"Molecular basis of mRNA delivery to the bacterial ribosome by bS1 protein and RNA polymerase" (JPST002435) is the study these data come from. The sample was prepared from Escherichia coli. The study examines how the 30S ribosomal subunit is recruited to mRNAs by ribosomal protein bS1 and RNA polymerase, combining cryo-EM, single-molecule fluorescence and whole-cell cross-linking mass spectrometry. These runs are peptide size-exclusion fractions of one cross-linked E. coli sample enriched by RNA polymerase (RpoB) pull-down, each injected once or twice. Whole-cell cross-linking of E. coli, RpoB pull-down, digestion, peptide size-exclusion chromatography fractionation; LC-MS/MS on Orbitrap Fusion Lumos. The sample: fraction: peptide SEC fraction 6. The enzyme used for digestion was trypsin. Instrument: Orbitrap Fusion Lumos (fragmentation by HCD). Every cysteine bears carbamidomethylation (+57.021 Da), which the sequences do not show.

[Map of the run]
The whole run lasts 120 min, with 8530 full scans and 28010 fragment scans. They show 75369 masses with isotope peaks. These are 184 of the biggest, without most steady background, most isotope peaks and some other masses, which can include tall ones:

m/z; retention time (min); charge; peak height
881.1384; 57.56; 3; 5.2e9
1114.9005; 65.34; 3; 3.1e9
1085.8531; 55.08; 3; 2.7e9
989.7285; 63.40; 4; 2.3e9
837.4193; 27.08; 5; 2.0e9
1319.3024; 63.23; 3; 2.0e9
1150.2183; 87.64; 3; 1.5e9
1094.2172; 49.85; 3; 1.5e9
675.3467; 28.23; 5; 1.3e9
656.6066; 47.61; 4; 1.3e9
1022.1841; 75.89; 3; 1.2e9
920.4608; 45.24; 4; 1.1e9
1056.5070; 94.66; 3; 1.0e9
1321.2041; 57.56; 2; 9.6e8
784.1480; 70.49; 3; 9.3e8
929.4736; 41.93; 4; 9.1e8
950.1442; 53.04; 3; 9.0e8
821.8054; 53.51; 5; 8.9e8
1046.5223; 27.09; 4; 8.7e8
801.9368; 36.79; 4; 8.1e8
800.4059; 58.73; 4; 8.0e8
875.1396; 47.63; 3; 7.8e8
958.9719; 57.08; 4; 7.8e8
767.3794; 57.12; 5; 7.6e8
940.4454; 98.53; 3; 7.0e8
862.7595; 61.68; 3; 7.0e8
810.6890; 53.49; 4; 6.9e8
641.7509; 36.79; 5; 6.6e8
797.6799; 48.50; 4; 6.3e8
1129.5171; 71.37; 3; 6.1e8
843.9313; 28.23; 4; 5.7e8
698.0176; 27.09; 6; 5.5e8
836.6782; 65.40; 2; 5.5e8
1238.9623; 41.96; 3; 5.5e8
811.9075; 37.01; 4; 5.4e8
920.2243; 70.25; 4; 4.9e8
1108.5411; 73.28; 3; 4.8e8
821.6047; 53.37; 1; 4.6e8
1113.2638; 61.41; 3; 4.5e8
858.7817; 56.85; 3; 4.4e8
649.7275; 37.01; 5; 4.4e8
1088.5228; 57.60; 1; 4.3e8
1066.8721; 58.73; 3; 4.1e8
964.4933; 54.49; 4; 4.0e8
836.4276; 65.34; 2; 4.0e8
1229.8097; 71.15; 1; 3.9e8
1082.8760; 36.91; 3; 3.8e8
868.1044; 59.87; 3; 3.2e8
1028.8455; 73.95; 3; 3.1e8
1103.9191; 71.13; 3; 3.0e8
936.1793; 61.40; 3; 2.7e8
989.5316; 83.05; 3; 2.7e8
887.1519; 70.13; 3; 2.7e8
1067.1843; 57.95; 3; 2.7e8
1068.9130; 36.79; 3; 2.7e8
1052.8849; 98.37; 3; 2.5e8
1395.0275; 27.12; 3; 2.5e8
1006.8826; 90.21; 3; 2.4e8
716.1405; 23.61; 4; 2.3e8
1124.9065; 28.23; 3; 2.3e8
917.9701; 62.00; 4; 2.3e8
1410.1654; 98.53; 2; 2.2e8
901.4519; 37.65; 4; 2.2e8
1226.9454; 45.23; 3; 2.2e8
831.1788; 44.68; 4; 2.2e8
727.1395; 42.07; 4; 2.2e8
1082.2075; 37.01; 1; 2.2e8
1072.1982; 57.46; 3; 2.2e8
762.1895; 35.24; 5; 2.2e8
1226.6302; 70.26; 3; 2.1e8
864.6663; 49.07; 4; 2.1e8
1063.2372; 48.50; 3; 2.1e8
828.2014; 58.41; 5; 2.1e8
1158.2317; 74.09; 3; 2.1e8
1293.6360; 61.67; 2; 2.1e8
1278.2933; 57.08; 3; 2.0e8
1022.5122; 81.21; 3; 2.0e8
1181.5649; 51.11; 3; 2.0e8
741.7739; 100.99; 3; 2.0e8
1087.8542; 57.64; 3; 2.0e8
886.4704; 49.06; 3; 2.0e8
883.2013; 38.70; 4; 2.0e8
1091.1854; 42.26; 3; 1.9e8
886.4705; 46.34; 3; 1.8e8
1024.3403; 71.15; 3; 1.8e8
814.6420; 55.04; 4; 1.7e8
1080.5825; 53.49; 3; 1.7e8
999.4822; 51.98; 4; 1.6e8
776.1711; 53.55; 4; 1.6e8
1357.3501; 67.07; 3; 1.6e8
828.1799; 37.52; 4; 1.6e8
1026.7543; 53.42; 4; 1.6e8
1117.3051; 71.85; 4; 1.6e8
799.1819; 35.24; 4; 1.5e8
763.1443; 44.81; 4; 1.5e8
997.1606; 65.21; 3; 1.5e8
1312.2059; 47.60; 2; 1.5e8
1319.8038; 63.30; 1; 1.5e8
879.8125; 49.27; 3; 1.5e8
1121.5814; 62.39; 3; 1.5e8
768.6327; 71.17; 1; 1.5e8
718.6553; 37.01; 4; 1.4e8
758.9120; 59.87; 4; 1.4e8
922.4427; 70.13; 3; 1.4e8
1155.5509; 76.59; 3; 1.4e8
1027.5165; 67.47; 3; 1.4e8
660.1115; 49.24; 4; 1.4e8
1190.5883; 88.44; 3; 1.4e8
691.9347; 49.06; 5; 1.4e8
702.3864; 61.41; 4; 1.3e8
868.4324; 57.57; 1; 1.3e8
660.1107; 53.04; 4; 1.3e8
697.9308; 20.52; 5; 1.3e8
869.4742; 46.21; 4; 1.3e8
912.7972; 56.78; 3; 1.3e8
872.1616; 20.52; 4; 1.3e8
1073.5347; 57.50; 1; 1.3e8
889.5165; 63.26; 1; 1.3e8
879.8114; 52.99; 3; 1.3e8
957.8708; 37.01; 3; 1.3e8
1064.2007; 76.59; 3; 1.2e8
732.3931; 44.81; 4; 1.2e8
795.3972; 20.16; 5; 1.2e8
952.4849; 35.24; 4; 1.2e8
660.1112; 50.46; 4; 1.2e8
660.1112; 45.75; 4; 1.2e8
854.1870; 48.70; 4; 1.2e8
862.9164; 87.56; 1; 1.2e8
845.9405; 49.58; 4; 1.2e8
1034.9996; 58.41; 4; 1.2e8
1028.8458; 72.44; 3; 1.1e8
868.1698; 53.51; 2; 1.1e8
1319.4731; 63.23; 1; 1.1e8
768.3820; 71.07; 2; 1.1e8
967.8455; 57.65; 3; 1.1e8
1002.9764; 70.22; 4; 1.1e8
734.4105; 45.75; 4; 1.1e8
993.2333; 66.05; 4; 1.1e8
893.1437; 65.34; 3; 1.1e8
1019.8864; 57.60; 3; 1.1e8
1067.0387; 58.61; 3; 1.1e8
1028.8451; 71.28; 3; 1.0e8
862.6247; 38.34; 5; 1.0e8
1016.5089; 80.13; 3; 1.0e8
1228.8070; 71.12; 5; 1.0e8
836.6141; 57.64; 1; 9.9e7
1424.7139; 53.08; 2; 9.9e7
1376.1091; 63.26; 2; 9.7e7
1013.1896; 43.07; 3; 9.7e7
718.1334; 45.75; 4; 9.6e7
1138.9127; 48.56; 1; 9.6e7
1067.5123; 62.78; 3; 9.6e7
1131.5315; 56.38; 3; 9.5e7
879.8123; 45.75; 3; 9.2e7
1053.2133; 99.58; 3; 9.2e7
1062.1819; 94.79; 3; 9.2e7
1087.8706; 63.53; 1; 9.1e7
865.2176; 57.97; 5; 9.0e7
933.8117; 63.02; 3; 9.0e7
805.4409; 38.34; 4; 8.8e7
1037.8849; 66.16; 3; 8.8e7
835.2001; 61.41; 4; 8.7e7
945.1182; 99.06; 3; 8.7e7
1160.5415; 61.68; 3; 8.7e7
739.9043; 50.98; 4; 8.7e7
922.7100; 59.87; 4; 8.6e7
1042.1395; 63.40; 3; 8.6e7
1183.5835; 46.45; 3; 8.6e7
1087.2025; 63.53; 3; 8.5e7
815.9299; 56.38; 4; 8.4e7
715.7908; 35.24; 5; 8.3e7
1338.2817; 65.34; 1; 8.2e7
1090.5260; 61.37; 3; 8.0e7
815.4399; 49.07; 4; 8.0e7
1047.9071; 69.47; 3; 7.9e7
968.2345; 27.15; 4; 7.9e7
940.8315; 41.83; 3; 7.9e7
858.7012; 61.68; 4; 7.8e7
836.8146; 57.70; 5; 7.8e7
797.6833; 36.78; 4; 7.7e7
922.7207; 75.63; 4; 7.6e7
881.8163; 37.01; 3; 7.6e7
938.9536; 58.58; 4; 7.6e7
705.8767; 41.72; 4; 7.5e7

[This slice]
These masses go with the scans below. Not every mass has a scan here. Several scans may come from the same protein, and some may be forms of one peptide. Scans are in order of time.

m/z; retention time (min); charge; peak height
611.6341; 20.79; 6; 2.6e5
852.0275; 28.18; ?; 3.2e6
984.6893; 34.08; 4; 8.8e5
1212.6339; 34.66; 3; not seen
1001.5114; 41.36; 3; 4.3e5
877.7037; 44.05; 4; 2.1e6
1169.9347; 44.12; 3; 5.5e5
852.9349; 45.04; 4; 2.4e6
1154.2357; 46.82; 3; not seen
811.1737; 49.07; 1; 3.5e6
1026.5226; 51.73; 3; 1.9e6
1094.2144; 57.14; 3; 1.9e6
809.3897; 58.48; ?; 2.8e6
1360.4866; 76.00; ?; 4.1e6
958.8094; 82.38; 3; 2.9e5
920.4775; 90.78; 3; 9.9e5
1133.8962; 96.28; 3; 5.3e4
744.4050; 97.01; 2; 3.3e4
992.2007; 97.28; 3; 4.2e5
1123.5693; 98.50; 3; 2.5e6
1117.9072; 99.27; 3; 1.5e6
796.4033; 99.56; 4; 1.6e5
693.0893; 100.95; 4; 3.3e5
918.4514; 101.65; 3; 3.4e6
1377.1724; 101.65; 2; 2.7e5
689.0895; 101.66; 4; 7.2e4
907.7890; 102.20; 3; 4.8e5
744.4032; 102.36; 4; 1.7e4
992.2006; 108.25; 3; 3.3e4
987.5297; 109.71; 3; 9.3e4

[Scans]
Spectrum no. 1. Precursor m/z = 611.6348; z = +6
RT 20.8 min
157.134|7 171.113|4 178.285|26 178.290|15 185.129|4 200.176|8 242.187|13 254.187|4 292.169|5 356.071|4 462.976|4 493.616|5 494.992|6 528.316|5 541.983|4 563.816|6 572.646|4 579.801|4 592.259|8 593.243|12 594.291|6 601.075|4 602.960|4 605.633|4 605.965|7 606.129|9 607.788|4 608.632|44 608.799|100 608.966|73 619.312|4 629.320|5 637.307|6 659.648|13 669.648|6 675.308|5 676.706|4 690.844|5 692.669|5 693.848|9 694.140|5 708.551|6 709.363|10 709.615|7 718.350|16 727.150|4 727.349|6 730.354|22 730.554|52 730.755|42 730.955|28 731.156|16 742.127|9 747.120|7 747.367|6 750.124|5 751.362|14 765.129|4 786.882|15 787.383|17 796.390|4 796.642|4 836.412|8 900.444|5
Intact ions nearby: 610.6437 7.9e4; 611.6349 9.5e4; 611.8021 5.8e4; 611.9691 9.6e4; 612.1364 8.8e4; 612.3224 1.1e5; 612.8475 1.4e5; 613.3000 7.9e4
Explained peaks: 592.259 y5+, 637.307 y11++, 693.848 y12++, 751.362 y13++, 786.882 y14++, 836.412 y15++, 900.444 y16++, 796.390 b14-H2O++, 608.632 parent-H2O^6, 608.799 parent-NH3^6, 608.966 parent-NH3^6 iso1, 787.383 y14++ iso1
Shortlist:
* QAFHDASFMLRPAHQQQVADILRDPEASENDK - low, 60%
* other - low, 40%
Protein: Fumarate hydratase class I, aerobic (fumA, Q8X4P8), if the peptide is right

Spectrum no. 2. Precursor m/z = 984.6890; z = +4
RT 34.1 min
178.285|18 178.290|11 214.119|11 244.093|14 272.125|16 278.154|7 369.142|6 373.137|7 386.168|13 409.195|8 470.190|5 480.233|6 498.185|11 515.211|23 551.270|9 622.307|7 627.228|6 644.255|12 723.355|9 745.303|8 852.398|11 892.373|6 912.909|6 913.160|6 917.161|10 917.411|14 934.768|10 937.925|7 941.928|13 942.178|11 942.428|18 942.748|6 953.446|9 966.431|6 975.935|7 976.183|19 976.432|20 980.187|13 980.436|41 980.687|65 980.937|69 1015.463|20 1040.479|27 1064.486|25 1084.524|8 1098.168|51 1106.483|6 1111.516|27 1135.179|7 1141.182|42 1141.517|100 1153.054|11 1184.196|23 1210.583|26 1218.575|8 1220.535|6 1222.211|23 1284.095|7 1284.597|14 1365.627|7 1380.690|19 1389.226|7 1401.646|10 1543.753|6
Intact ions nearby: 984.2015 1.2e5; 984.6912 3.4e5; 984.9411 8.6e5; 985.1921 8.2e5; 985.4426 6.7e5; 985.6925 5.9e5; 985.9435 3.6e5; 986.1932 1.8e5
Explained peaks: 278.154 y2+, 409.195 y3+, 480.233 y4+, 551.270 y5+, 622.307 y6+, 723.355 y7+, 852.398 y8+, 953.446 y9+, 1040.479 y10+, 1111.516 y11+, 1210.583 y12+, 1380.690 y14+, 1543.753 y15+, 1084.524 y21++, 1153.054 y22++, 1218.575 y23++, 1284.095 y24++, 1365.627 y25++, 1015.463 y28+++, 1064.486 y29+++, 1098.168 y30+++, 1141.182 y31+++, 1184.196 y32+++, 1222.211 y33+++, 272.125 b3+, 386.168 b4+, 515.211 b5+, 644.255 b6+, 745.303 b7+, 892.373 b8+, 369.142 b4-NH3+, 498.185 b5-NH3+, 627.228 b6-NH3+, 980.187 parent-H2O++++, 980.436 parent-NH3++++, 214.119 int(VN), 244.093 int(NE), 373.137 int(NEE), 980.687 parent-NH3++++ iso1, 980.937 parent-NH3++++ iso2, 1141.517 y31+++ iso1, 1284.597 y24++ iso1
Shortlist:
* GDVNEETFNEAYMMHTTTSPHYGIVASTETAAAMMK - very high, 99%
Protein: Inducible lysine decarboxylase (cadA, P0A9H4)

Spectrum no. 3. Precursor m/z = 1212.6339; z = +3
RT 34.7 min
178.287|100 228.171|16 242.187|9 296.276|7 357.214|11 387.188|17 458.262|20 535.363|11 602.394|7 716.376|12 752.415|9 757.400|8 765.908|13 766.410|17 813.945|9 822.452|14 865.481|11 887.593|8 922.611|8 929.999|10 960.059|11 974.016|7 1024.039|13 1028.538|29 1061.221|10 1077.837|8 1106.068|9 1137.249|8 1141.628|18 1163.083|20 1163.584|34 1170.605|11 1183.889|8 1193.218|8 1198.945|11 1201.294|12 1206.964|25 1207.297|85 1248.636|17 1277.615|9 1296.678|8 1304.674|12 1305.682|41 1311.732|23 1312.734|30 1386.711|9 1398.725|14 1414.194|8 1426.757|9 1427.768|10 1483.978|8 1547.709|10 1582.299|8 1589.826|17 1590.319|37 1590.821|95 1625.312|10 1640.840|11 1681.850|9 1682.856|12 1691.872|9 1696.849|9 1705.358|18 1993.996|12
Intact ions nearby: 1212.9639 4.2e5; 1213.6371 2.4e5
Explained peaks: 535.363 y4+, 865.481 y7+, 1028.538 y8+, 1141.628 y9+, 1311.732 y11+, 1426.757 y12+, 1589.826 y13+, 228.171 b2+, 357.214 b3+, 458.262 b4+, 716.376 b13++, 765.908 b14++, 822.452 b15++, 929.999 b17++, 1024.039 b19++, 1163.083 b21++, 1304.674 b24++, 1296.678 y23-NH3++, 757.400 b14-NH3++, 813.945 b15-NH3++, 1206.964 parent-NH3+++, 766.410 b14++ iso1, 1163.584 b21++ iso1, 1207.297 parent-NH3+++ iso1, 1312.734 y11+ iso1, 1427.768 y12+ iso1
Shortlist:
* VKETPNATWPVHAVITNSTYDGLLYNTDFIKK - high, 90%
Protein: Inducible lysine decarboxylase (cadA, P0A9H4)

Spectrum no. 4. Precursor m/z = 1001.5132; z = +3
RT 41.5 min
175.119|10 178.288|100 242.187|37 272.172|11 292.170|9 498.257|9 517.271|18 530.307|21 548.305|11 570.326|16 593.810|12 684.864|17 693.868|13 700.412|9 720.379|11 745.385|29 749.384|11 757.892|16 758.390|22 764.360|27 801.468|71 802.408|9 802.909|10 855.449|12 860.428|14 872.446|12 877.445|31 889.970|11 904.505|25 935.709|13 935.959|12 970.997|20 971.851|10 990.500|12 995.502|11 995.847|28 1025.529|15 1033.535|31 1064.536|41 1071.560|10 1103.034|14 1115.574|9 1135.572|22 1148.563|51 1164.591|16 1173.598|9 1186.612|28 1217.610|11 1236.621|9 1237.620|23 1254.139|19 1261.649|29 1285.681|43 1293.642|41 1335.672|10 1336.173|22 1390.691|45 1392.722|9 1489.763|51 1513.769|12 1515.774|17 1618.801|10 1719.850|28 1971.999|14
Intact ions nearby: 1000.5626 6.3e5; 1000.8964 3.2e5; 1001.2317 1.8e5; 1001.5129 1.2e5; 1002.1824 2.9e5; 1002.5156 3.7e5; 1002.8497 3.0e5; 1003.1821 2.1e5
Explained peaks: 175.119 y1+, 530.307 y4+, 700.412 y6+, 904.505 y8+, 1064.536 y9+, 1135.572 y10+, 1236.621 y11+, 1293.642 y12+, 1392.722 y13+, 1489.763 y14+, 745.385 y14++, 802.408 y15++, 570.326 b5+, 1025.529 b10+, 1285.681 b12+, 1513.769 b14+, 855.449 b16++, 995.502 parent-H2O+++, 802.909 y15++ iso1
Shortlist:
* KQAELPASAEFINNPVGTACGFAVQLNR - very high, 99%
Protein: NMN amidohydrolase-like protein YfaY (yfaY, P77808)
Probable second peptide in the scan: RILLSSMPGCAVTEVEIDGVLHEYSTK/3 at m/z 1002.18, with 498.257 y4+, 764.360 y6+, 801.468 b7+, 877.445 y7+, 1033.535 y9+, 1115.574 b10+, 1148.563 y10+, 1186.612 b11+, 1261.649 y11+, 1390.691 y12+, 1515.774 b14+, 1618.801 y14+, 1719.850 y15+, 1971.999 b18+

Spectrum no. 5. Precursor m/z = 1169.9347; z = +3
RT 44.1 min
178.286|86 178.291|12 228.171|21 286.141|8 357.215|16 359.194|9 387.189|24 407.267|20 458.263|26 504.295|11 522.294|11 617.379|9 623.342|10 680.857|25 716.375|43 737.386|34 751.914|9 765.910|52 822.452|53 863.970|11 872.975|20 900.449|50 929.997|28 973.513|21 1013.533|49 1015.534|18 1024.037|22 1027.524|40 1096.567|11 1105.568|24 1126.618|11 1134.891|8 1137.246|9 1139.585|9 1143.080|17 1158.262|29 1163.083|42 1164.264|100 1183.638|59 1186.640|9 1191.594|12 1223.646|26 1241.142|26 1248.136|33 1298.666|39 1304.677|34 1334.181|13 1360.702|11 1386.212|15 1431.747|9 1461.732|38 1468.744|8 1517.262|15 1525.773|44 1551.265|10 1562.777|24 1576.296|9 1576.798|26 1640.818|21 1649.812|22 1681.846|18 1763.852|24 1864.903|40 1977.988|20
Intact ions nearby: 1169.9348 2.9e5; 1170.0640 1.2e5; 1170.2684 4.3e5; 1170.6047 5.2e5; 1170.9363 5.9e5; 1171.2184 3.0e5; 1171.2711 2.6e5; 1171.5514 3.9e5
Relative to scan 3, the neutral mass is about 128.10 Da lighter. Recurring here: that scan's b4+, b13++, b14++, b15++, b17++, b19++, b21++ and b24++. Shifted by that mass: scan 3's y4+ to 407.267 (y3+ here), y7+ to 737.386 (y6+ here), y8+ to 900.449 (y7+ here), y9+ to 1013.533 (y8+ here), y11+ to 1183.638 (y10+ here).
Explained peaks: 407.267 y3+, 522.294 y4+, 623.342 y5+, 737.386 y6+, 900.449 y7+, 1013.533 y8+, 1126.618 y9+, 1183.638 y10+, 1298.666 y11+, 1461.732 y12+, 1562.777 y13+, 1649.812 y14+, 1763.852 y15+, 1864.903 y16+, 1977.988 y17+, 1143.080 y20++, 1241.142 y22++, 1334.181 y23++, 1525.773 y27++, 1576.296 y28++, 1640.818 y29++, 228.171 b2+, 357.215 b3+, 458.263 b4+, 1027.524 b9+, 1223.646 b11+, 1360.702 b12+, 680.857 b12++, 1431.747 b13+, 716.375 b13++, 765.910 b14++, 822.452 b15++, 872.975 b16++, 929.997 b17++, 973.513 b18++, 1024.037 b19++, 1105.568 b20++, 1163.083 b21++, 1191.594 b22++, 1248.136 b23++, 1304.677 b24++, 1386.212 b25++, 1551.265 b28++, 1468.744 y26-NH3++, 1517.262 y27-NH3++, 863.970 b16-H2O++, 1096.567 b20-H2O++, 1164.264 parent-NH3+++, 286.141 int(DGL), 359.194 int(KET), 504.295 int(PVHAV), 617.379 int(PVHAVI), 1576.798 y28++ iso1
Shortlist:
* VKETPNATWPVHAVITNSTYDGLLYNTDFIK - very high, 99%
Protein: Inducible lysine decarboxylase (cadA, P0A9H4)

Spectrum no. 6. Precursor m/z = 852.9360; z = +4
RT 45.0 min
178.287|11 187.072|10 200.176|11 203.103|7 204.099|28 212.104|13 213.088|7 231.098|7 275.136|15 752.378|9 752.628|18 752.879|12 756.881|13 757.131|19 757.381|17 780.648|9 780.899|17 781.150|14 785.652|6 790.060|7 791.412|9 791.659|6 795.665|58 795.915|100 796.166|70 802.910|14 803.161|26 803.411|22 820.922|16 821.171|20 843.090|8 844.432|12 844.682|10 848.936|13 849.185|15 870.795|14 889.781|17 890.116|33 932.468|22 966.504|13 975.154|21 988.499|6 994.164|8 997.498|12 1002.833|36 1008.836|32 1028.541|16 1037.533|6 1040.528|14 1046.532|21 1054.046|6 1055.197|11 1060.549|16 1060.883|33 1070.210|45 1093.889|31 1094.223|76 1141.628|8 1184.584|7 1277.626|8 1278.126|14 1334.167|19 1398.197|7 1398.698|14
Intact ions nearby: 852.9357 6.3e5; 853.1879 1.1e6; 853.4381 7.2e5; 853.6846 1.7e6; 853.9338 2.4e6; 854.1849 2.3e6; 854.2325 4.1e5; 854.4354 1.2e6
Compared with scan 3, this peptide measures about 227.16 Da lighter. Shared peaks include that scan's y8+ and y9+. Shifted by that mass: scan 3's b4+ to 231.098 (b2+ here).
Explained peaks: 1028.541 y8+, 1141.628 y9+, 1398.197 y24++, 932.468 y24+++, 1093.889 y29+++, 231.098 b2+, 988.499 y17-NH3++, 213.088 b2-H2O+, 1398.698 b13-H2O+, 203.103 a2+, 1094.223 y29+++ iso1
Shortlist:
* ETPNATWPVHAVITNSTYDGLLYNTDFIKK - low, 60%
* other - low, 40%
Protein: Inducible lysine decarboxylase (cadA, P0A9H4), if the peptide is right

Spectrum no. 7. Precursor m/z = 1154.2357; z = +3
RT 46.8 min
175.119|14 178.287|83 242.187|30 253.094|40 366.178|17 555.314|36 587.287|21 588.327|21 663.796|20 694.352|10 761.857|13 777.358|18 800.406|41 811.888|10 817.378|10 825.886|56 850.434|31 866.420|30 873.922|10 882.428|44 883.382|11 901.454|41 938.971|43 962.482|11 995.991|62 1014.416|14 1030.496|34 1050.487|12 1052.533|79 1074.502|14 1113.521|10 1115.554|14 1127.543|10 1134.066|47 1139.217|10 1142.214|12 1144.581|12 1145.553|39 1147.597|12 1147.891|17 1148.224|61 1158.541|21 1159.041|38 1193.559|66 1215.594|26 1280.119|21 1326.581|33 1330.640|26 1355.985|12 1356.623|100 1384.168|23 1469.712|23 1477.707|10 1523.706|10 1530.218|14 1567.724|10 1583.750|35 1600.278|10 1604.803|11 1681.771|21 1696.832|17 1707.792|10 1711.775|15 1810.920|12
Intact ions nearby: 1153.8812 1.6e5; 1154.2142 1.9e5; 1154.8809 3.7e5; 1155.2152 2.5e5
Explained peaks: 175.119 y1+, 588.327 y4+, 800.406 y6+, 901.454 y7+, 1030.496 y8+, 1193.559 y9+, 1356.623 y10+, 1469.712 y11+, 1583.750 y12+, 1696.832 y13+, 1115.554 y28+++, 253.094 b2+, 366.178 b3+, 694.352 b6+, 1074.502 b10+, 1326.581 b12+, 663.796 b12++, 761.857 b14++, 825.886 b15++, 882.428 b16++, 938.971 b17++, 995.991 b18++, 1052.533 b19++, 1134.066 b20++, 1215.594 b21++, 1280.119 b22++, 1330.640 b23++, 817.378 b15-NH3++, 873.922 b16-NH3++, 1147.891 parent-H2O+++, 1148.224 parent-NH3+++
Shortlist:
* DHLNTLGGEHHDPVQLLNIYYETPDNWLR picked at isotope +1 - very high, 99%
Protein: Inorganic triphosphatase (ygiF, P30871)

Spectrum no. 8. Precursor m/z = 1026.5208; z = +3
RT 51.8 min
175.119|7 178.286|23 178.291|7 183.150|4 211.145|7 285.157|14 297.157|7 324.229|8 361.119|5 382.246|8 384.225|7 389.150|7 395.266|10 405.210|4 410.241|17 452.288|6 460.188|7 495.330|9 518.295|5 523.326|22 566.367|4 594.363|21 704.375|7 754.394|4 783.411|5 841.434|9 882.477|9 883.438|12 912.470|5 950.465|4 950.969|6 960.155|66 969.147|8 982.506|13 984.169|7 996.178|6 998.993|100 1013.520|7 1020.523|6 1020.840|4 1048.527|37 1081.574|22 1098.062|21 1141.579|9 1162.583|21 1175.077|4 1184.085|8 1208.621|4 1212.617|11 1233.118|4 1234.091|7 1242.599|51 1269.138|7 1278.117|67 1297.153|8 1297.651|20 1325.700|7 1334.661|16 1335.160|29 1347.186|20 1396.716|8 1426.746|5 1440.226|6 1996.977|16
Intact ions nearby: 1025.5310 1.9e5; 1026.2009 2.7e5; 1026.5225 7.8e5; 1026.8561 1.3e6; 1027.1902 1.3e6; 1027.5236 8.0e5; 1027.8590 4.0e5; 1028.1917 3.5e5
Explained peaks: 175.119 y1+, 405.210 y3+, 518.295 y4+, 704.375 y5+, 841.434 y6+, 912.470 y7+, 1013.520 y8+, 1141.579 y9+, 1212.617 y10+, 1325.700 y11+, 1426.746 y12+, 950.465 y16++, 1996.977 y17+, 998.993 y17++, 1048.527 y18++, 1098.062 y19++, 1162.583 y20++, 1242.599 y21++, 1278.117 y22++, 1334.661 y23++, 960.155 y25+++, 297.157 b4+, 410.241 b5+, 523.326 b6+, 594.363 b7+, 754.394 b8+, 883.438 b9+, 982.506 b10+, 1081.574 b11+, 1234.091 y21-NH3++, 382.246 a5+, 495.330 a6+, 566.367 a7+, 1020.523 parent-H2O+++, 1020.840 parent-NH3+++, 183.150 int(PL-CO), 211.145 int(PL), 324.229 int(PLL), 361.119 int(ACE), 389.150 int(CEV), 395.266 int(APLL), 460.188 int(ACEV), 950.969 y16++ iso1, 1335.160 y23++ iso1
Shortlist:
* AGAPLLACEVVPSQEETLAQTAHWITER - very high, 99%
Protein: NMN amidohydrolase-like protein YfaY (yfaY, P77808)

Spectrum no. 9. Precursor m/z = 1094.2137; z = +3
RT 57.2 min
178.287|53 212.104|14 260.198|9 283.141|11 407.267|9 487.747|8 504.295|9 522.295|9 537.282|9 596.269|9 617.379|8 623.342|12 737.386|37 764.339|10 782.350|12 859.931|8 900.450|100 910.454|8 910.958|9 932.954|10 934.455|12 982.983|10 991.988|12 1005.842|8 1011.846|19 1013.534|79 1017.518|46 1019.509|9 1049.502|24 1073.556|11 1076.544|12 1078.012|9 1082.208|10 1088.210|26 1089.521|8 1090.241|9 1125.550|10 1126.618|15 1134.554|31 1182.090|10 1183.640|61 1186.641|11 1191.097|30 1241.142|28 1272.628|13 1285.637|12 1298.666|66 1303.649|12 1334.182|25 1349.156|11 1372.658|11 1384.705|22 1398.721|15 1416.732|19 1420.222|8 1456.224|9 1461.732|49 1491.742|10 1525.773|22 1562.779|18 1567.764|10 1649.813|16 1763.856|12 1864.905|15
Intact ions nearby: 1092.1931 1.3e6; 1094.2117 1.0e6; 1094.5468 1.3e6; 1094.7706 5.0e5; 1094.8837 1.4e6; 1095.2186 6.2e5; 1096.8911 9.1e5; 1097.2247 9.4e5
Compared with scan 5, the neutral mass is about 227.16 Da lighter. Shared peaks include scan 5's y12+, y13+, y14+, y15+, y16+, y22++, y23++ and y27++. Moved by the same mass, divided by the ion's charge: that scan's b18++ to 859.931 (b16++ here), b19++ to 910.454 (b17++ here), b20++ to 991.988 (b18++ here), b21++ to 1049.502 (b19++ here), b22++ to 1078.012 (b20++ here).
Explained peaks: 260.198 y2+, 407.267 y3+, 522.295 y4+, 623.342 y5+, 737.386 y6+, 900.450 y7+, 1013.534 y8+, 1126.618 y9+, 1183.640 y10+, 1298.666 y11+, 1461.732 y12+, 1562.779 y13+, 1649.813 y14+, 1763.856 y15+, 1864.905 y16+, 932.954 y16++, 1241.142 y22++, 1334.182 y23++, 1384.705 y24++, 1420.222 y25++, 1525.773 y27++, 1017.518 y27+++, 1303.649 b12+, 1416.732 b13+, 859.931 b16++, 910.454 b17++, 991.988 b18++, 1049.502 b19++, 1078.012 b20++, 1134.554 b21++, 1191.097 b22++, 1272.628 b23++, 1567.764 b28++, 596.269 b6-H2O+, 782.350 b7-H2O+, 1285.637 b12-H2O+, 1398.721 b13-H2O+, 982.983 b18-H2O++, 1125.550 b21-H2O++, 1182.090 b22-H2O++, 1088.210 parent-H2O+++, 212.104 int(PN), 283.141 int(PNA), 504.295 int(PVHAV), 617.379 int(PVHAVI), 910.958 b17++ iso1
Shortlist:
* ETPNATWPVHAVITNSTYDGLLYNTDFIK - very high, 99%
Protein: Inducible lysine decarboxylase (cadA, P0A9H4)

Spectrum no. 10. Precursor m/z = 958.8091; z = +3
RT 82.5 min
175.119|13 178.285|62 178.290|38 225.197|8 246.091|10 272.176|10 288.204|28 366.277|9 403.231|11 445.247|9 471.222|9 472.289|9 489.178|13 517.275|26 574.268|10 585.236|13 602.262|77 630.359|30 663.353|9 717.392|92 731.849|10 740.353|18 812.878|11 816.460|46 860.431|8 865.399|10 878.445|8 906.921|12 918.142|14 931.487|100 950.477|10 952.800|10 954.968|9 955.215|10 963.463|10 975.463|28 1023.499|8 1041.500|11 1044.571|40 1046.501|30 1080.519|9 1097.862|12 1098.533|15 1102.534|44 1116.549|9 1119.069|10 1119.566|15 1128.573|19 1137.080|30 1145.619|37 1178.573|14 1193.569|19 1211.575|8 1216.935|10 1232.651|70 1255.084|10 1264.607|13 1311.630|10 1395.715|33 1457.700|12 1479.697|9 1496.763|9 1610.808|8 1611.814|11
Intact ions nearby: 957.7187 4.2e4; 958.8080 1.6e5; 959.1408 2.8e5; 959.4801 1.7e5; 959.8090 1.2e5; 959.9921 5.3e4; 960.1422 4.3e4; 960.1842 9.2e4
Explained peaks: 175.119 y1+, 288.204 y2+, 403.231 y3+, 517.275 y4+, 630.359 y5+, 717.392 y6+, 816.460 y7+, 931.487 y8+, 1044.571 y9+, 1145.619 y10+, 1232.651 y11+, 1395.715 y12+, 1496.763 y13+, 1610.808 y14+, 950.477 y17++, 1137.080 y20++, 246.091 b2+, 489.178 b4+, 602.262 b5+, 975.463 b8+, 1046.501 b9+, 1193.569 b10+, 1264.607 b11+, 1479.697 b13+, 1023.499 y18-NH3++, 585.236 b5-NH3+, 574.268 a5+, 952.800 parent-H2O+++, 445.247 int(PLYA), 471.222 int(NENL), 663.353 int(PLYAFA), 1611.814 y14+ iso1
Shortlist:
* MNENLPLYAFANTYSTLDVSLNDLR - very high, 99%
Protein: Inducible lysine decarboxylase (cadA, P0A9H4)

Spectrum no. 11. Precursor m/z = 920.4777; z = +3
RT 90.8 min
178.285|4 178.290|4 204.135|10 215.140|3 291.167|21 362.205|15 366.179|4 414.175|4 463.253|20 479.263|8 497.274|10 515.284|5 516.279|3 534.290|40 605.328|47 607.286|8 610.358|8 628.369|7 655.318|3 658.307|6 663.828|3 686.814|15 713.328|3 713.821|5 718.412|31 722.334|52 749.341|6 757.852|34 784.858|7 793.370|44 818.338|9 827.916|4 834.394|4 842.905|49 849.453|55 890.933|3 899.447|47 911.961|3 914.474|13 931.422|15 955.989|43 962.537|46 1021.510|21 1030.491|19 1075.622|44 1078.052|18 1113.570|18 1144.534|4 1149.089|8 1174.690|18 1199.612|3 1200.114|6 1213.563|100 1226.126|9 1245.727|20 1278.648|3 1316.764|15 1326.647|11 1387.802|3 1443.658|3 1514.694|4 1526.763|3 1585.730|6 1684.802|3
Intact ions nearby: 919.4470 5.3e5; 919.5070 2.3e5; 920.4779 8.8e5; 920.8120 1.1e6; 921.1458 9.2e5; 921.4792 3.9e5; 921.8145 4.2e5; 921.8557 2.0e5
Explained peaks: 204.135 y2+, 291.167 y3+, 362.205 y4+, 463.253 y5+, 534.290 y6+, 605.328 y7+, 718.412 y8+, 849.453 y9+, 962.537 y10+, 1075.622 y11+, 1174.690 y12+, 1245.727 y13+, 1316.764 y14+, 1387.802 y15+, 215.140 b2+, 658.307 b7+, 818.338 b8+, 931.422 b9+, 1030.491 b10+, 1144.534 b11+, 1443.658 b14+, 1514.694 b15+, 1585.730 b16+, 1684.802 b17+, 516.279 y6-H2O+, 1200.114 y24-H2O++, 914.474 parent-H2O+++, 414.175 int(NNNA)
Shortlist:
* ITGAEDACIVNNNAAAVLLMLAATASGK - very high, 99%
Protein: L-seryl-tRNA(Sec) selenium transferase (selA, P0A822)

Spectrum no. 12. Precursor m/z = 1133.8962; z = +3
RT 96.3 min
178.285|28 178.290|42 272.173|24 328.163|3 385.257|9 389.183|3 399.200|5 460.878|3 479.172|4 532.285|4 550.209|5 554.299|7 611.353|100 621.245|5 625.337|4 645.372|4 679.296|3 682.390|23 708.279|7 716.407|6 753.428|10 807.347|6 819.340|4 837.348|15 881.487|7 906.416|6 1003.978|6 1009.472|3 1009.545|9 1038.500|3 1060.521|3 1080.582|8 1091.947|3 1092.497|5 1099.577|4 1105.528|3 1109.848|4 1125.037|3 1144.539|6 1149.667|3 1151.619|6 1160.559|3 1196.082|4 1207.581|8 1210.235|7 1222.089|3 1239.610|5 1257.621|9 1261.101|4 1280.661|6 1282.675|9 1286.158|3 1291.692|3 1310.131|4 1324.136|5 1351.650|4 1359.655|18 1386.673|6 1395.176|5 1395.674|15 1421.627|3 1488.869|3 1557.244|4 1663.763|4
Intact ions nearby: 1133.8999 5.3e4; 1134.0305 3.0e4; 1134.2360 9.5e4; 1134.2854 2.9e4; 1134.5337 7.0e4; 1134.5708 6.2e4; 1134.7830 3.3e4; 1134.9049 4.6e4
Explained peaks: 272.173 y2+, 385.257 y3+, 611.353 y5+, 682.390 y6+, 753.428 y7+, 881.487 y8+, 1009.545 y9+, 1080.582 y10+, 1151.619 y11+, 1280.661 y12+, 837.348 b7+, 1144.539 b10+, 1257.621 b11+, 532.285 y10-NH3++, 819.340 b7-H2O+, 1239.610 b11-H2O+, 328.163 int(AQQ), 399.200 int(AAQQ)
Shortlist:
* ELW[Dioxidation]AGM[Oxidation]TPPLLSSFEIDALEAAQQAAPELPR - very low, 35%
* other - moderate, 65%
Protein: Glycerophosphodiester phosphodiesterase, cytoplasmic (ugpQ, P10908), if the peptide is right

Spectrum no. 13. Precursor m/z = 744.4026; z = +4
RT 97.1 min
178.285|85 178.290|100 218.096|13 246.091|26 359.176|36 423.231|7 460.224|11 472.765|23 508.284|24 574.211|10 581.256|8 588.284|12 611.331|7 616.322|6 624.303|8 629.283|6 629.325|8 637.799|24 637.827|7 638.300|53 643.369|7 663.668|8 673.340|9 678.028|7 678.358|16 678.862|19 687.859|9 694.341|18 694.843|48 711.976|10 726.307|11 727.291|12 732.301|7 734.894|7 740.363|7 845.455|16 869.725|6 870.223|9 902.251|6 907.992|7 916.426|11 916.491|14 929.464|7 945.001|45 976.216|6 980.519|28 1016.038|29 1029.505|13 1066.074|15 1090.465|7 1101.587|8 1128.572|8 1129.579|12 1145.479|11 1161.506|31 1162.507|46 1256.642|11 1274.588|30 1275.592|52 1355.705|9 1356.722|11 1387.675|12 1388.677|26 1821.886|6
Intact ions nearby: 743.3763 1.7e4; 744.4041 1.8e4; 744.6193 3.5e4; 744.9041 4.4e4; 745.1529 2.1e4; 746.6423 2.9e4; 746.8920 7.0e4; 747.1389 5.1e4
Explained peaks: 916.491 y16++, 945.001 y17++, 980.519 y18++, 1016.038 y19++, 845.455 b10+
Shortlist:
* FGVSAAAAVAVAAGPVEAAE[Methyl]EKTEFDVILK - very low, 15%
* FGVSAAAAVAVAAGPVEAAEEKTE[Methyl]FDVILK - very low, 5%
* FGVSAAAAVAVAAGPVEAAEE[Methyl]KTEFDVILK - very low, 5%
* other - moderate, 75%
Too few site-determining ions to place the modification firmly.
Protein: Large ribosomal subunit protein bL12 (rplL, P0A7K4), if the peptide is right

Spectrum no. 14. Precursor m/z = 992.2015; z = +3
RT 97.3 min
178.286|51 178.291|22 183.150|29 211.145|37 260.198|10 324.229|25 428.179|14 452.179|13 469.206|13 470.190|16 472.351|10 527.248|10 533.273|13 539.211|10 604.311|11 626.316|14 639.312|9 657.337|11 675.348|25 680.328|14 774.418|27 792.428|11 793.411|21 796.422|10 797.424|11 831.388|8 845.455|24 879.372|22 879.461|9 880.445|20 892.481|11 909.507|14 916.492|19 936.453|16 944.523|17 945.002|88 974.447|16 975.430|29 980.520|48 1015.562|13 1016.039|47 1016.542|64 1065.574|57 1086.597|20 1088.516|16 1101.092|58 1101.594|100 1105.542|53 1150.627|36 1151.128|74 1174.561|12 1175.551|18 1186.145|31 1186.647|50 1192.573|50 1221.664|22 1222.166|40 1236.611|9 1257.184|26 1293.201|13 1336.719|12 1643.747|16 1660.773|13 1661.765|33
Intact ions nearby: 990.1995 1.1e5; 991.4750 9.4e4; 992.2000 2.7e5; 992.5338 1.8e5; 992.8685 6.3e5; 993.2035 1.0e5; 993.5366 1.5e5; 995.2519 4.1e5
Explained peaks: no assignments
Shortlist: no reliable match

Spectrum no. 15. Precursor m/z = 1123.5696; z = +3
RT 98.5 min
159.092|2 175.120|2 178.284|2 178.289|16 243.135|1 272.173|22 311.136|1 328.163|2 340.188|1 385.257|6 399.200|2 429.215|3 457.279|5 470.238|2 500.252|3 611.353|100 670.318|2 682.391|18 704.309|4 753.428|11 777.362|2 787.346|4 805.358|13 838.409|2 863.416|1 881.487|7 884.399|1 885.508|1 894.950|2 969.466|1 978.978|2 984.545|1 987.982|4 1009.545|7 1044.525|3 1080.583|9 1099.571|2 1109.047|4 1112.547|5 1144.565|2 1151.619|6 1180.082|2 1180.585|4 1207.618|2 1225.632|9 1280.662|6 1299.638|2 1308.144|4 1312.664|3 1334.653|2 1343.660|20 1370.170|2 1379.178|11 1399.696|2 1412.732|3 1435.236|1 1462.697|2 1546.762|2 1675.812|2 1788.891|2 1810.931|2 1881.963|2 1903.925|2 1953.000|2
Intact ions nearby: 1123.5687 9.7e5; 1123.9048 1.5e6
Explained peaks: 175.120 y1+, 272.173 y2+, 385.257 y3+, 611.353 y5+, 682.391 y6+, 753.428 y7+, 881.487 y8+, 1009.545 y9+, 1080.583 y10+, 1151.619 y11+, 1280.662 y12+, 243.135 b2+, 429.215 b3+, 500.252 b4+, 704.309 b6+, 805.358 b7+, 1112.547 b10+, 1225.632 b11+, 1312.664 b12+, 1399.696 b13+, 1546.762 b14+, 1675.812 b15+, 1788.891 b16+, 1903.925 b17+, 787.346 b7-H2O+, 838.409 b8-CH4SO+, 884.399 b8-H2O+, 1207.618 b11-H2O+, 777.362 a7+, 328.163 int(AQQ), 340.188 int(PEL), 399.200 int(AAQQ), 159.092 imm(W)
Shortlist:
* ELWAGM[Oxidation]TPPLLSSFEIDALEAAQQAAPELPR picked at isotope +1 - very high, 99%
Protein: Glycerophosphodiester phosphodiesterase, cytoplasmic (ugpQ, P10908)

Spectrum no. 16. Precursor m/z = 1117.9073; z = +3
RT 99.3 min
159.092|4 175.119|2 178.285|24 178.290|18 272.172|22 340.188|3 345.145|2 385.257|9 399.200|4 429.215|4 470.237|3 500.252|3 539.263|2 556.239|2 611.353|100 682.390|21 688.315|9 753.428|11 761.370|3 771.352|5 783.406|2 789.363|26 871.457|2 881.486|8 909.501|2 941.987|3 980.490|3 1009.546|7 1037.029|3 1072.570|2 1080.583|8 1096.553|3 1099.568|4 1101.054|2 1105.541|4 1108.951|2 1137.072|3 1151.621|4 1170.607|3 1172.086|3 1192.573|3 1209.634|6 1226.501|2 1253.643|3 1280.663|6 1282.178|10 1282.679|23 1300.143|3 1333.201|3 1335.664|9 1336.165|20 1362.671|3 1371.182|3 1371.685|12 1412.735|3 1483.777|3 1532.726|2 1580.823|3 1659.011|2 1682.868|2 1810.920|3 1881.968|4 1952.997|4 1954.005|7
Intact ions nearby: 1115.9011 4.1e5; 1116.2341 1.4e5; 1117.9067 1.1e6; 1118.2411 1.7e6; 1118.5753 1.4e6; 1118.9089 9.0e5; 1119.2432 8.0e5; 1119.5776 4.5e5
Explained peaks: 175.119 y1+, 272.172 y2+, 385.257 y3+, 611.353 y5+, 682.390 y6+, 753.428 y7+, 881.486 y8+, 1009.546 y9+, 1080.583 y10+, 1151.621 y11+, 1280.663 y12+, 1282.178 y24++, 429.215 b3+, 500.252 b4+, 688.315 b6+, 789.363 b7+, 1096.553 b10+, 1209.634 b11+, 539.263 b5-H2O+, 771.352 b7-H2O+, 761.370 a7+, 340.188 int(PEL), 399.200 int(AAQQ), 159.092 imm(W), 1282.679 y24++ iso1
Shortlist:
* ELWAGMTPPLLSSFEIDALEAAQQAAPELPR - very high, 99%
Protein: Glycerophosphodiester phosphodiesterase, cytoplasmic (ugpQ, P10908)

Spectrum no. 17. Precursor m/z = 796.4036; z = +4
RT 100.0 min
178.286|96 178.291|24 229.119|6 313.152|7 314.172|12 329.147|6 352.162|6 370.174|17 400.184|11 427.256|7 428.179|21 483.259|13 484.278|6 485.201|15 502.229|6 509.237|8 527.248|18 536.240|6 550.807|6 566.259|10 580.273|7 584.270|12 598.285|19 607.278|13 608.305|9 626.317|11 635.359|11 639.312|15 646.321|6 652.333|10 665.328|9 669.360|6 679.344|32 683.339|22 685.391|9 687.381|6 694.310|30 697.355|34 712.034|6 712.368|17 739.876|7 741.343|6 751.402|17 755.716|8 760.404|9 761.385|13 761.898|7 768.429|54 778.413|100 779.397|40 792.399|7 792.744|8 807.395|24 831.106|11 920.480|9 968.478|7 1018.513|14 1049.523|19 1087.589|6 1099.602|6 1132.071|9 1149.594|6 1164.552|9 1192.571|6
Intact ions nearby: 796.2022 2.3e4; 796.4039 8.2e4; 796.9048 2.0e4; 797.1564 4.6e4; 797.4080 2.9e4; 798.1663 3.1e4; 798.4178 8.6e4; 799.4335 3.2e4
Explained peaks: 536.240 y4+, 607.278 y5+, 694.310 y6+, 807.395 y7+, 920.480 y8+, 1049.523 y9+, 1099.602 b10+, 635.359 b12++, 968.478 b18++, 1132.071 b21++, 768.429 b7-H2O+, 779.397 b15-NH3++, 314.172 int(IEA), 427.256 int(IIEA), 484.278 int(QIIE)
Shortlist:
* SITKDQIIEAVAAM[Oxidation]SVM[Oxidation]DVVELISAMEEK - high, 90%
Protein: Large ribosomal subunit protein bL12 (rplL, P0A7K4)

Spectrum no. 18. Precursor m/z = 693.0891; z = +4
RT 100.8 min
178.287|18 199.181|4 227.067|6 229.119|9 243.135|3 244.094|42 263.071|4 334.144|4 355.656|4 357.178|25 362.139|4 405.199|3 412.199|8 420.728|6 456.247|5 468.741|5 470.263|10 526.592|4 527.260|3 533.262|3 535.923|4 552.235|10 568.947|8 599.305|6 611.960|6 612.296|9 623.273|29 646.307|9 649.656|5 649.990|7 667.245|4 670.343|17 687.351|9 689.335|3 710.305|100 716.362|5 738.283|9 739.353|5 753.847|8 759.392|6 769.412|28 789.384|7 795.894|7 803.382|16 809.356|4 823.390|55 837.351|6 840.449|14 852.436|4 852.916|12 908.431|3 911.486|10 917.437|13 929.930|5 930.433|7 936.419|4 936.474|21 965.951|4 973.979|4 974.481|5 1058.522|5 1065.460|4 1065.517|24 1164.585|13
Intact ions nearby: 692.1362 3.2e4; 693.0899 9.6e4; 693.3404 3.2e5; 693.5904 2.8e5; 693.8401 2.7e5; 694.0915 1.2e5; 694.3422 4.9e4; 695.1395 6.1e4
Explained peaks: 405.199 y3+, 552.235 y4+, 623.273 y5+, 710.305 y6+, 355.656 y6++, 823.390 y7+, 412.199 y7++, 936.474 y8+, 468.741 y8++, 1065.517 y9+, 533.262 y9++, 1164.585 y10+, 929.930 y16++, 244.094 b2+, 357.178 b3+, 470.263 b4+, 599.305 b5+, 670.343 b6+, 769.412 b7+, 840.449 b8+, 911.486 b9+, 646.307 y6-CH4SO+, 759.392 y7-CH4SO+, 227.067 b2-NH3+, 229.119 int(VE), 243.135 int(IE), 930.433 y16++ iso1
Shortlist:
* DQIIEAVAAMSVM[Dioxidation]DVVELISAM[Oxidation]EEK - low, 45%
* DQIIEAVAAM[Dioxidation]SVMDVVELISAM[Oxidation]EEK - low, 40%
* other - very low, 15%
Too few site-determining ions to place the modification firmly.
Protein: Large ribosomal subunit protein bL12 (rplL, P0A7K4)

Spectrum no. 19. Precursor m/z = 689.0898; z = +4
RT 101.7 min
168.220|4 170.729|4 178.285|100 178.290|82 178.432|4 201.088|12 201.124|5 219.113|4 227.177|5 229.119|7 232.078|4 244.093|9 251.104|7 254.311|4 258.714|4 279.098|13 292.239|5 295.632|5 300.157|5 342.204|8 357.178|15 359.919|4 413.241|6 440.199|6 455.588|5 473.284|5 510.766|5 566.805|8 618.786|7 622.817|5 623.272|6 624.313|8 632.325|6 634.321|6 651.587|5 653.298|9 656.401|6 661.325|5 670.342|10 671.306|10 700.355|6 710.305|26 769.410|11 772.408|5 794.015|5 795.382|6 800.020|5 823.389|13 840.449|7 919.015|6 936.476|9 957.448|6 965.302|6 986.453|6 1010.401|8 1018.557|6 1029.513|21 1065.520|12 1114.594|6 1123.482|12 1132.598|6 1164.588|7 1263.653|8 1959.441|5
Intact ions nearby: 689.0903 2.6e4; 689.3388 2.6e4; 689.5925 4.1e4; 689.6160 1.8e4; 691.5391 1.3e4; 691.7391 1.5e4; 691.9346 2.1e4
Explained peaks: 623.272 y5+, 710.305 y6+, 823.389 y7+, 936.476 y8+, 1065.520 y9+, 1164.588 y10+, 1263.653 y11+, 632.325 y11++, 957.448 y17++, 244.093 b2+, 357.178 b3+, 670.342 b6+, 769.410 b7+, 840.449 b8+, 300.157 int(EAV), 342.204 int(VEL), 413.241 int(IEAV)
Shortlist:
* DQIIEAVAAM[Oxidation]SVMDVVELISAM[Oxidation]EEK - high, 85%
* DQIIEAVAAMSVM[Oxidation]DVVELISAM[Oxidation]EEK - very low, 10%
Too few site-determining ions to place the modification firmly.
Protein: Large ribosomal subunit protein bL12 (rplL, P0A7K4)

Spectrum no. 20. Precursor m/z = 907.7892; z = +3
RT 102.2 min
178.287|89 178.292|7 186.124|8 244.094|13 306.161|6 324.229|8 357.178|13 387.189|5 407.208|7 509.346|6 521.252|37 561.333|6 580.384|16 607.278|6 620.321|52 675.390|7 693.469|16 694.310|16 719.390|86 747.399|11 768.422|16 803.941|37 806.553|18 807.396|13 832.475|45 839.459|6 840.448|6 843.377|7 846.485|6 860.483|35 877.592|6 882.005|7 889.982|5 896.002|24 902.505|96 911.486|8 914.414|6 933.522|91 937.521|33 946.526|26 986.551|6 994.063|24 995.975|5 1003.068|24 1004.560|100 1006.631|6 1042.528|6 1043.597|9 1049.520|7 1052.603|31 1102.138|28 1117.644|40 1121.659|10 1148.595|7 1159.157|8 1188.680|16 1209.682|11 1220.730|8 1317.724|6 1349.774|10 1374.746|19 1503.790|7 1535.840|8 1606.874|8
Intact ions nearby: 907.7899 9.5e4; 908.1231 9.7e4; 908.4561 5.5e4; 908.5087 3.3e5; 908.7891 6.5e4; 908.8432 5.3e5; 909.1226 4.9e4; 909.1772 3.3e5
Compared with scan 19, the neutral mass is about 31.98 Da lighter. Shared peaks include that scan's b2+, b3+ and b8+.
Explained peaks: 607.278 y5+, 694.310 y6+, 807.396 y7+, 1049.520 y9+, 1148.595 y10+, 244.094 b2+, 357.178 b3+, 840.448 b8+, 911.486 b9+, 1042.528 b10+, 387.189 y3-H2O+
Shortlist:
* DQIIEAVAAMSVMDVVELISAMEEK - high, 90%
Protein: Large ribosomal subunit protein bL12 (rplL, P0A7K4)

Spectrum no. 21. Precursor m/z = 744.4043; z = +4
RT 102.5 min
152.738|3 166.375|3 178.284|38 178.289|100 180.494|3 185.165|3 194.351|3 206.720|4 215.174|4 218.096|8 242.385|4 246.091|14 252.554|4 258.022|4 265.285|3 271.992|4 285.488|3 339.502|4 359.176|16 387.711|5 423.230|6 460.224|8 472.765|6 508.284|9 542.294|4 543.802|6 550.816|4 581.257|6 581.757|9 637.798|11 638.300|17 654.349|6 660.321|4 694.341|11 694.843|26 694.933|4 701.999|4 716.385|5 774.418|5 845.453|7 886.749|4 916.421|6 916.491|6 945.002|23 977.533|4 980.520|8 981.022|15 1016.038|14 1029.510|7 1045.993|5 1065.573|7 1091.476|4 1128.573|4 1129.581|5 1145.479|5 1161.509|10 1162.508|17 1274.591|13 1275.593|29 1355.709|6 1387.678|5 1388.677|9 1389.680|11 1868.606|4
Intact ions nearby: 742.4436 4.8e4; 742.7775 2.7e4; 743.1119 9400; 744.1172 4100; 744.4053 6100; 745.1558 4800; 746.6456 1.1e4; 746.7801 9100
Explained peaks: 916.491 y16++, 945.002 y17++, 980.520 y18++, 1016.038 y19++, 1065.573 y20++, 774.418 b9+, 845.453 b10+, 981.022 y18++ iso1
Shortlist:
* FGVSAAAAVAVAAGPVE[Methyl]AAEEKTEFDVILK - very low, 10%
* FGVSAAAAVAVAAGPVEAAE[Methyl]EKTEFDVILK - very low, 10%
* FGVSAAAAVAVAAGPVEAAEE[Methyl]KTEFDVILK - very low, 10%
* FGVSAAAAVAVAAGPVEAAEEKTE[Methyl]FDVILK - very low, 10%
* other - low, 60%
Too few site-determining ions to place the modification firmly.
Protein: Large ribosomal subunit protein bL12 (rplL, P0A7K4), if the peptide is right

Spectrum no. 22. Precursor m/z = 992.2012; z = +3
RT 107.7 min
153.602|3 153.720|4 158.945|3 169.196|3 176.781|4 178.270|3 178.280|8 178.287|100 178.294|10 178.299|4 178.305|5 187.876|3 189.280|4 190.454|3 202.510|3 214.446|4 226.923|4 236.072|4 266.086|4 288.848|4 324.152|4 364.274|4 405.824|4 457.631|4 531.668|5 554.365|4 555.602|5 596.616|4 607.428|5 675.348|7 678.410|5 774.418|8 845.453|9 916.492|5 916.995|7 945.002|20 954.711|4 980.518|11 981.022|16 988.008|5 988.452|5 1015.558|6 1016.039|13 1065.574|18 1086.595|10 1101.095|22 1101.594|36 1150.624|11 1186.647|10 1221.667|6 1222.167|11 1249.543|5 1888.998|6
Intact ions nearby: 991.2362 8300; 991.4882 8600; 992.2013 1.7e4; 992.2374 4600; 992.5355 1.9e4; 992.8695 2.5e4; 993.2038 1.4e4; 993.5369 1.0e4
Explained peaks: 916.492 y16++, 1888.998 y17+, 945.002 y17++, 980.518 y18++, 1016.039 y19++, 1065.574 y20++, 1101.095 y21++, 1150.624 y22++, 1221.667 y24++, 675.348 b8+, 774.418 b9+, 845.453 b10+, 1015.558 b12+, 1086.595 b13+, 916.995 y16++ iso1, 981.022 y18++ iso1, 1101.594 y21++ iso1, 1222.167 y24++ iso1
Shortlist:
* FGVSAAAAVAVAAGPVEAAEE[Methyl]KTEFDVILK - very low, 10%
* FGVSAAAAVAVAAGPVEAAEEKTE[Methyl]FDVILK - very low, 10%
* FGVSAAAAVAVAAGPVE[Methyl]AAEEKTEFDVILK - very low, 5%
* FGVSAAAAVAVAAGPVEAAE[Methyl]EKTEFDVILK - very low, 5%
* other - moderate, 70%
Too few site-determining ions to place the modification firmly.
Protein: Large ribosomal subunit protein bL12 (rplL, P0A7K4), if the peptide is right

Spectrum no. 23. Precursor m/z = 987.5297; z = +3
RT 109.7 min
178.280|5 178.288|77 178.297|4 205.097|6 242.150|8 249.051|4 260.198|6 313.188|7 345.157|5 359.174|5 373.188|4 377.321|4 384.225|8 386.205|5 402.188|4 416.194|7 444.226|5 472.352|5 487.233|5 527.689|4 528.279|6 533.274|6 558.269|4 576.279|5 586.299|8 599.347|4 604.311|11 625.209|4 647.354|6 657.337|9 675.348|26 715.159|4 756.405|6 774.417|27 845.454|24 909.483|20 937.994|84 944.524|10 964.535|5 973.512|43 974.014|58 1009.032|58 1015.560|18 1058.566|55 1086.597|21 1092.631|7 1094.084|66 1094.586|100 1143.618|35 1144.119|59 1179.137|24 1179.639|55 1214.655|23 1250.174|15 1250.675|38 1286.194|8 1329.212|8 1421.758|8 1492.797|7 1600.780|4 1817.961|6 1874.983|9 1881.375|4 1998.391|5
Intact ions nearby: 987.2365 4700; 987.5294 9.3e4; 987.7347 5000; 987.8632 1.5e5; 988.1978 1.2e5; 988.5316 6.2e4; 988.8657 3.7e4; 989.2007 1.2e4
Explained peaks: 260.198 y2+, 472.352 y4+, 964.535 y8+, 1092.631 y9+, 1421.758 y12+, 1492.797 y13+, 1817.961 y16+, 909.483 y16++, 1874.983 y17+, 937.994 y17++, 973.512 y18++, 1009.032 y19++, 1058.566 y20++, 1094.084 y21++, 1179.137 y23++, 1214.655 y24++, 1250.174 y25++, 1329.212 y27++, 205.097 b2+, 533.274 b6+, 604.311 b7+, 675.348 b8+, 774.417 b9+, 845.454 b10+, 944.524 b11+, 1015.560 b12+, 1086.597 b13+, 1143.618 b14+, 373.188 b4-H2O+, 444.226 b5-H2O+, 586.299 b7-H2O+, 657.337 b8-H2O+, 756.405 b9-H2O+, 647.354 a8+, 242.150 int(AAV), 313.188 int(AAAV), 974.014 y18++ iso1, 1094.586 y21++ iso1, 1179.639 y23++ iso1, 1250.675 y25++ iso1
Shortlist:
* FGVSAAAAVAVAAGPVEAAEEKTEFDVILK - very high, 99%
Protein: Large ribosomal subunit protein bL12 (rplL, P0A7K4)

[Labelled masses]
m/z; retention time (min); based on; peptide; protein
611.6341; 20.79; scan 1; QAFHDASFMLRPAHQQQVADILRDPEASENDK (uncertain); fumA, if the peptide is right
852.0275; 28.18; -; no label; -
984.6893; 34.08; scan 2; GDVNEETFNEAYMMHTTTSPHYGIVASTETAAAMMK; cadA
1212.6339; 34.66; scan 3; VKETPNATWPVHAVITNSTYDGLLYNTDFIKK; cadA
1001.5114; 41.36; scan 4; KQAELPASAEFINNPVGTACGFAVQLNR; yfaY
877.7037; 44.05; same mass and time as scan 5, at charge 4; VKETPNATWPVHAVITNSTYDGLLYNTDFIK; cadA
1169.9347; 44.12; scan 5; VKETPNATWPVHAVITNSTYDGLLYNTDFIK; cadA
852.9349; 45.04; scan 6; ETPNATWPVHAVITNSTYDGLLYNTDFIKK (uncertain); cadA, if the peptide is right
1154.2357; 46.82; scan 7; DHLNTLGGEHHDPVQLLNIYYETPDNWLR picked at isotope +1; ygiF
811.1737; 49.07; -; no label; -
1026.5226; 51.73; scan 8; AGAPLLACEVVPSQEETLAQTAHWITER; yfaY
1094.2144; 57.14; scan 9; ETPNATWPVHAVITNSTYDGLLYNTDFIK; cadA
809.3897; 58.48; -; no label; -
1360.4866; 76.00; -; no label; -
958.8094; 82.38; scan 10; MNENLPLYAFANTYSTLDVSLNDLR; cadA
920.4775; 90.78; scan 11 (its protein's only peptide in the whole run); ITGAEDACIVNNNAAAVLLMLAATASGK; selA (rests on one peptide)
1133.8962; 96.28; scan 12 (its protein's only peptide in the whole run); ELW[Dioxidation]AGM[Oxidation]TPPLLSSFEIDALEAAQQAAPELPR (only a guess); ugpQ, if the peptide is right (rests on one peptide)
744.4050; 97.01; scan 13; FGVSAAAAVAVAAGPVEAAE[Methyl]EKTEFDVILK (only a guess); rplL, if the peptide is right
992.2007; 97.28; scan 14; no label; -
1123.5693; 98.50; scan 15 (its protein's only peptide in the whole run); ELWAGM[Oxidation]TPPLLSSFEIDALEAAQQAAPELPR picked at isotope +1; ugpQ (rests on one peptide)
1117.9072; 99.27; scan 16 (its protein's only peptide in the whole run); ELWAGMTPPLLSSFEIDALEAAQQAAPELPR; ugpQ (rests on one peptide)
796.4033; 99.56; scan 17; SITKDQIIEAVAAM[Oxidation]SVM[Oxidation]DVVELISAMEEK; rplL
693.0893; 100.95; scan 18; DQIIEAVAAMSVM[Dioxidation]DVVELISAM[Oxidation]EEK (site uncertain); rplL
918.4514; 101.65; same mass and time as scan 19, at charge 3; DQIIEAVAAM[Oxidation]SVMDVVELISAM[Oxidation]EEK (site uncertain); rplL
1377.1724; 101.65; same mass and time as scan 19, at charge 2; DQIIEAVAAM[Oxidation]SVMDVVELISAM[Oxidation]EEK (site uncertain); rplL
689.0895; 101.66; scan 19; DQIIEAVAAM[Oxidation]SVMDVVELISAM[Oxidation]EEK (site uncertain); rplL
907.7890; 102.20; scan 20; DQIIEAVAAMSVMDVVELISAMEEK; rplL
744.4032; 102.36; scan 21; FGVSAAAAVAVAAGPVE[Methyl]AAEEKTEFDVILK (only a guess); rplL, if the peptide is right
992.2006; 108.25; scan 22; FGVSAAAAVAVAAGPVEAAEE[Methyl]KTEFDVILK (only a guess); rplL, if the peptide is right
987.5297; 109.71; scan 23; FGVSAAAAVAVAAGPVEAAEEKTEFDVILK; rplL

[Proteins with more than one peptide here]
- Scans 2, 3, 5, 9 and 10: 5 peptides of Inducible lysine decarboxylase (cadA, P0A9H4). These scans cover residues 73-97, 289-320 and 382-417 of its 715 residues. Scan 6 may belong here too.
- Scans 4 and 8: 2 peptides of NMN amidohydrolase-like protein YfaY (yfaY, P77808). These scans cover residues 117-144 and 288-315 of its 400 residues.
- Scans 17, 18, 19, 20 and 23: 3 peptides of Large ribosomal subunit protein bL12 (rplL, P0A7K4). These scans cover residues 2-60 of its 121 residues. Scans 13, 21 and 22 may belong here too.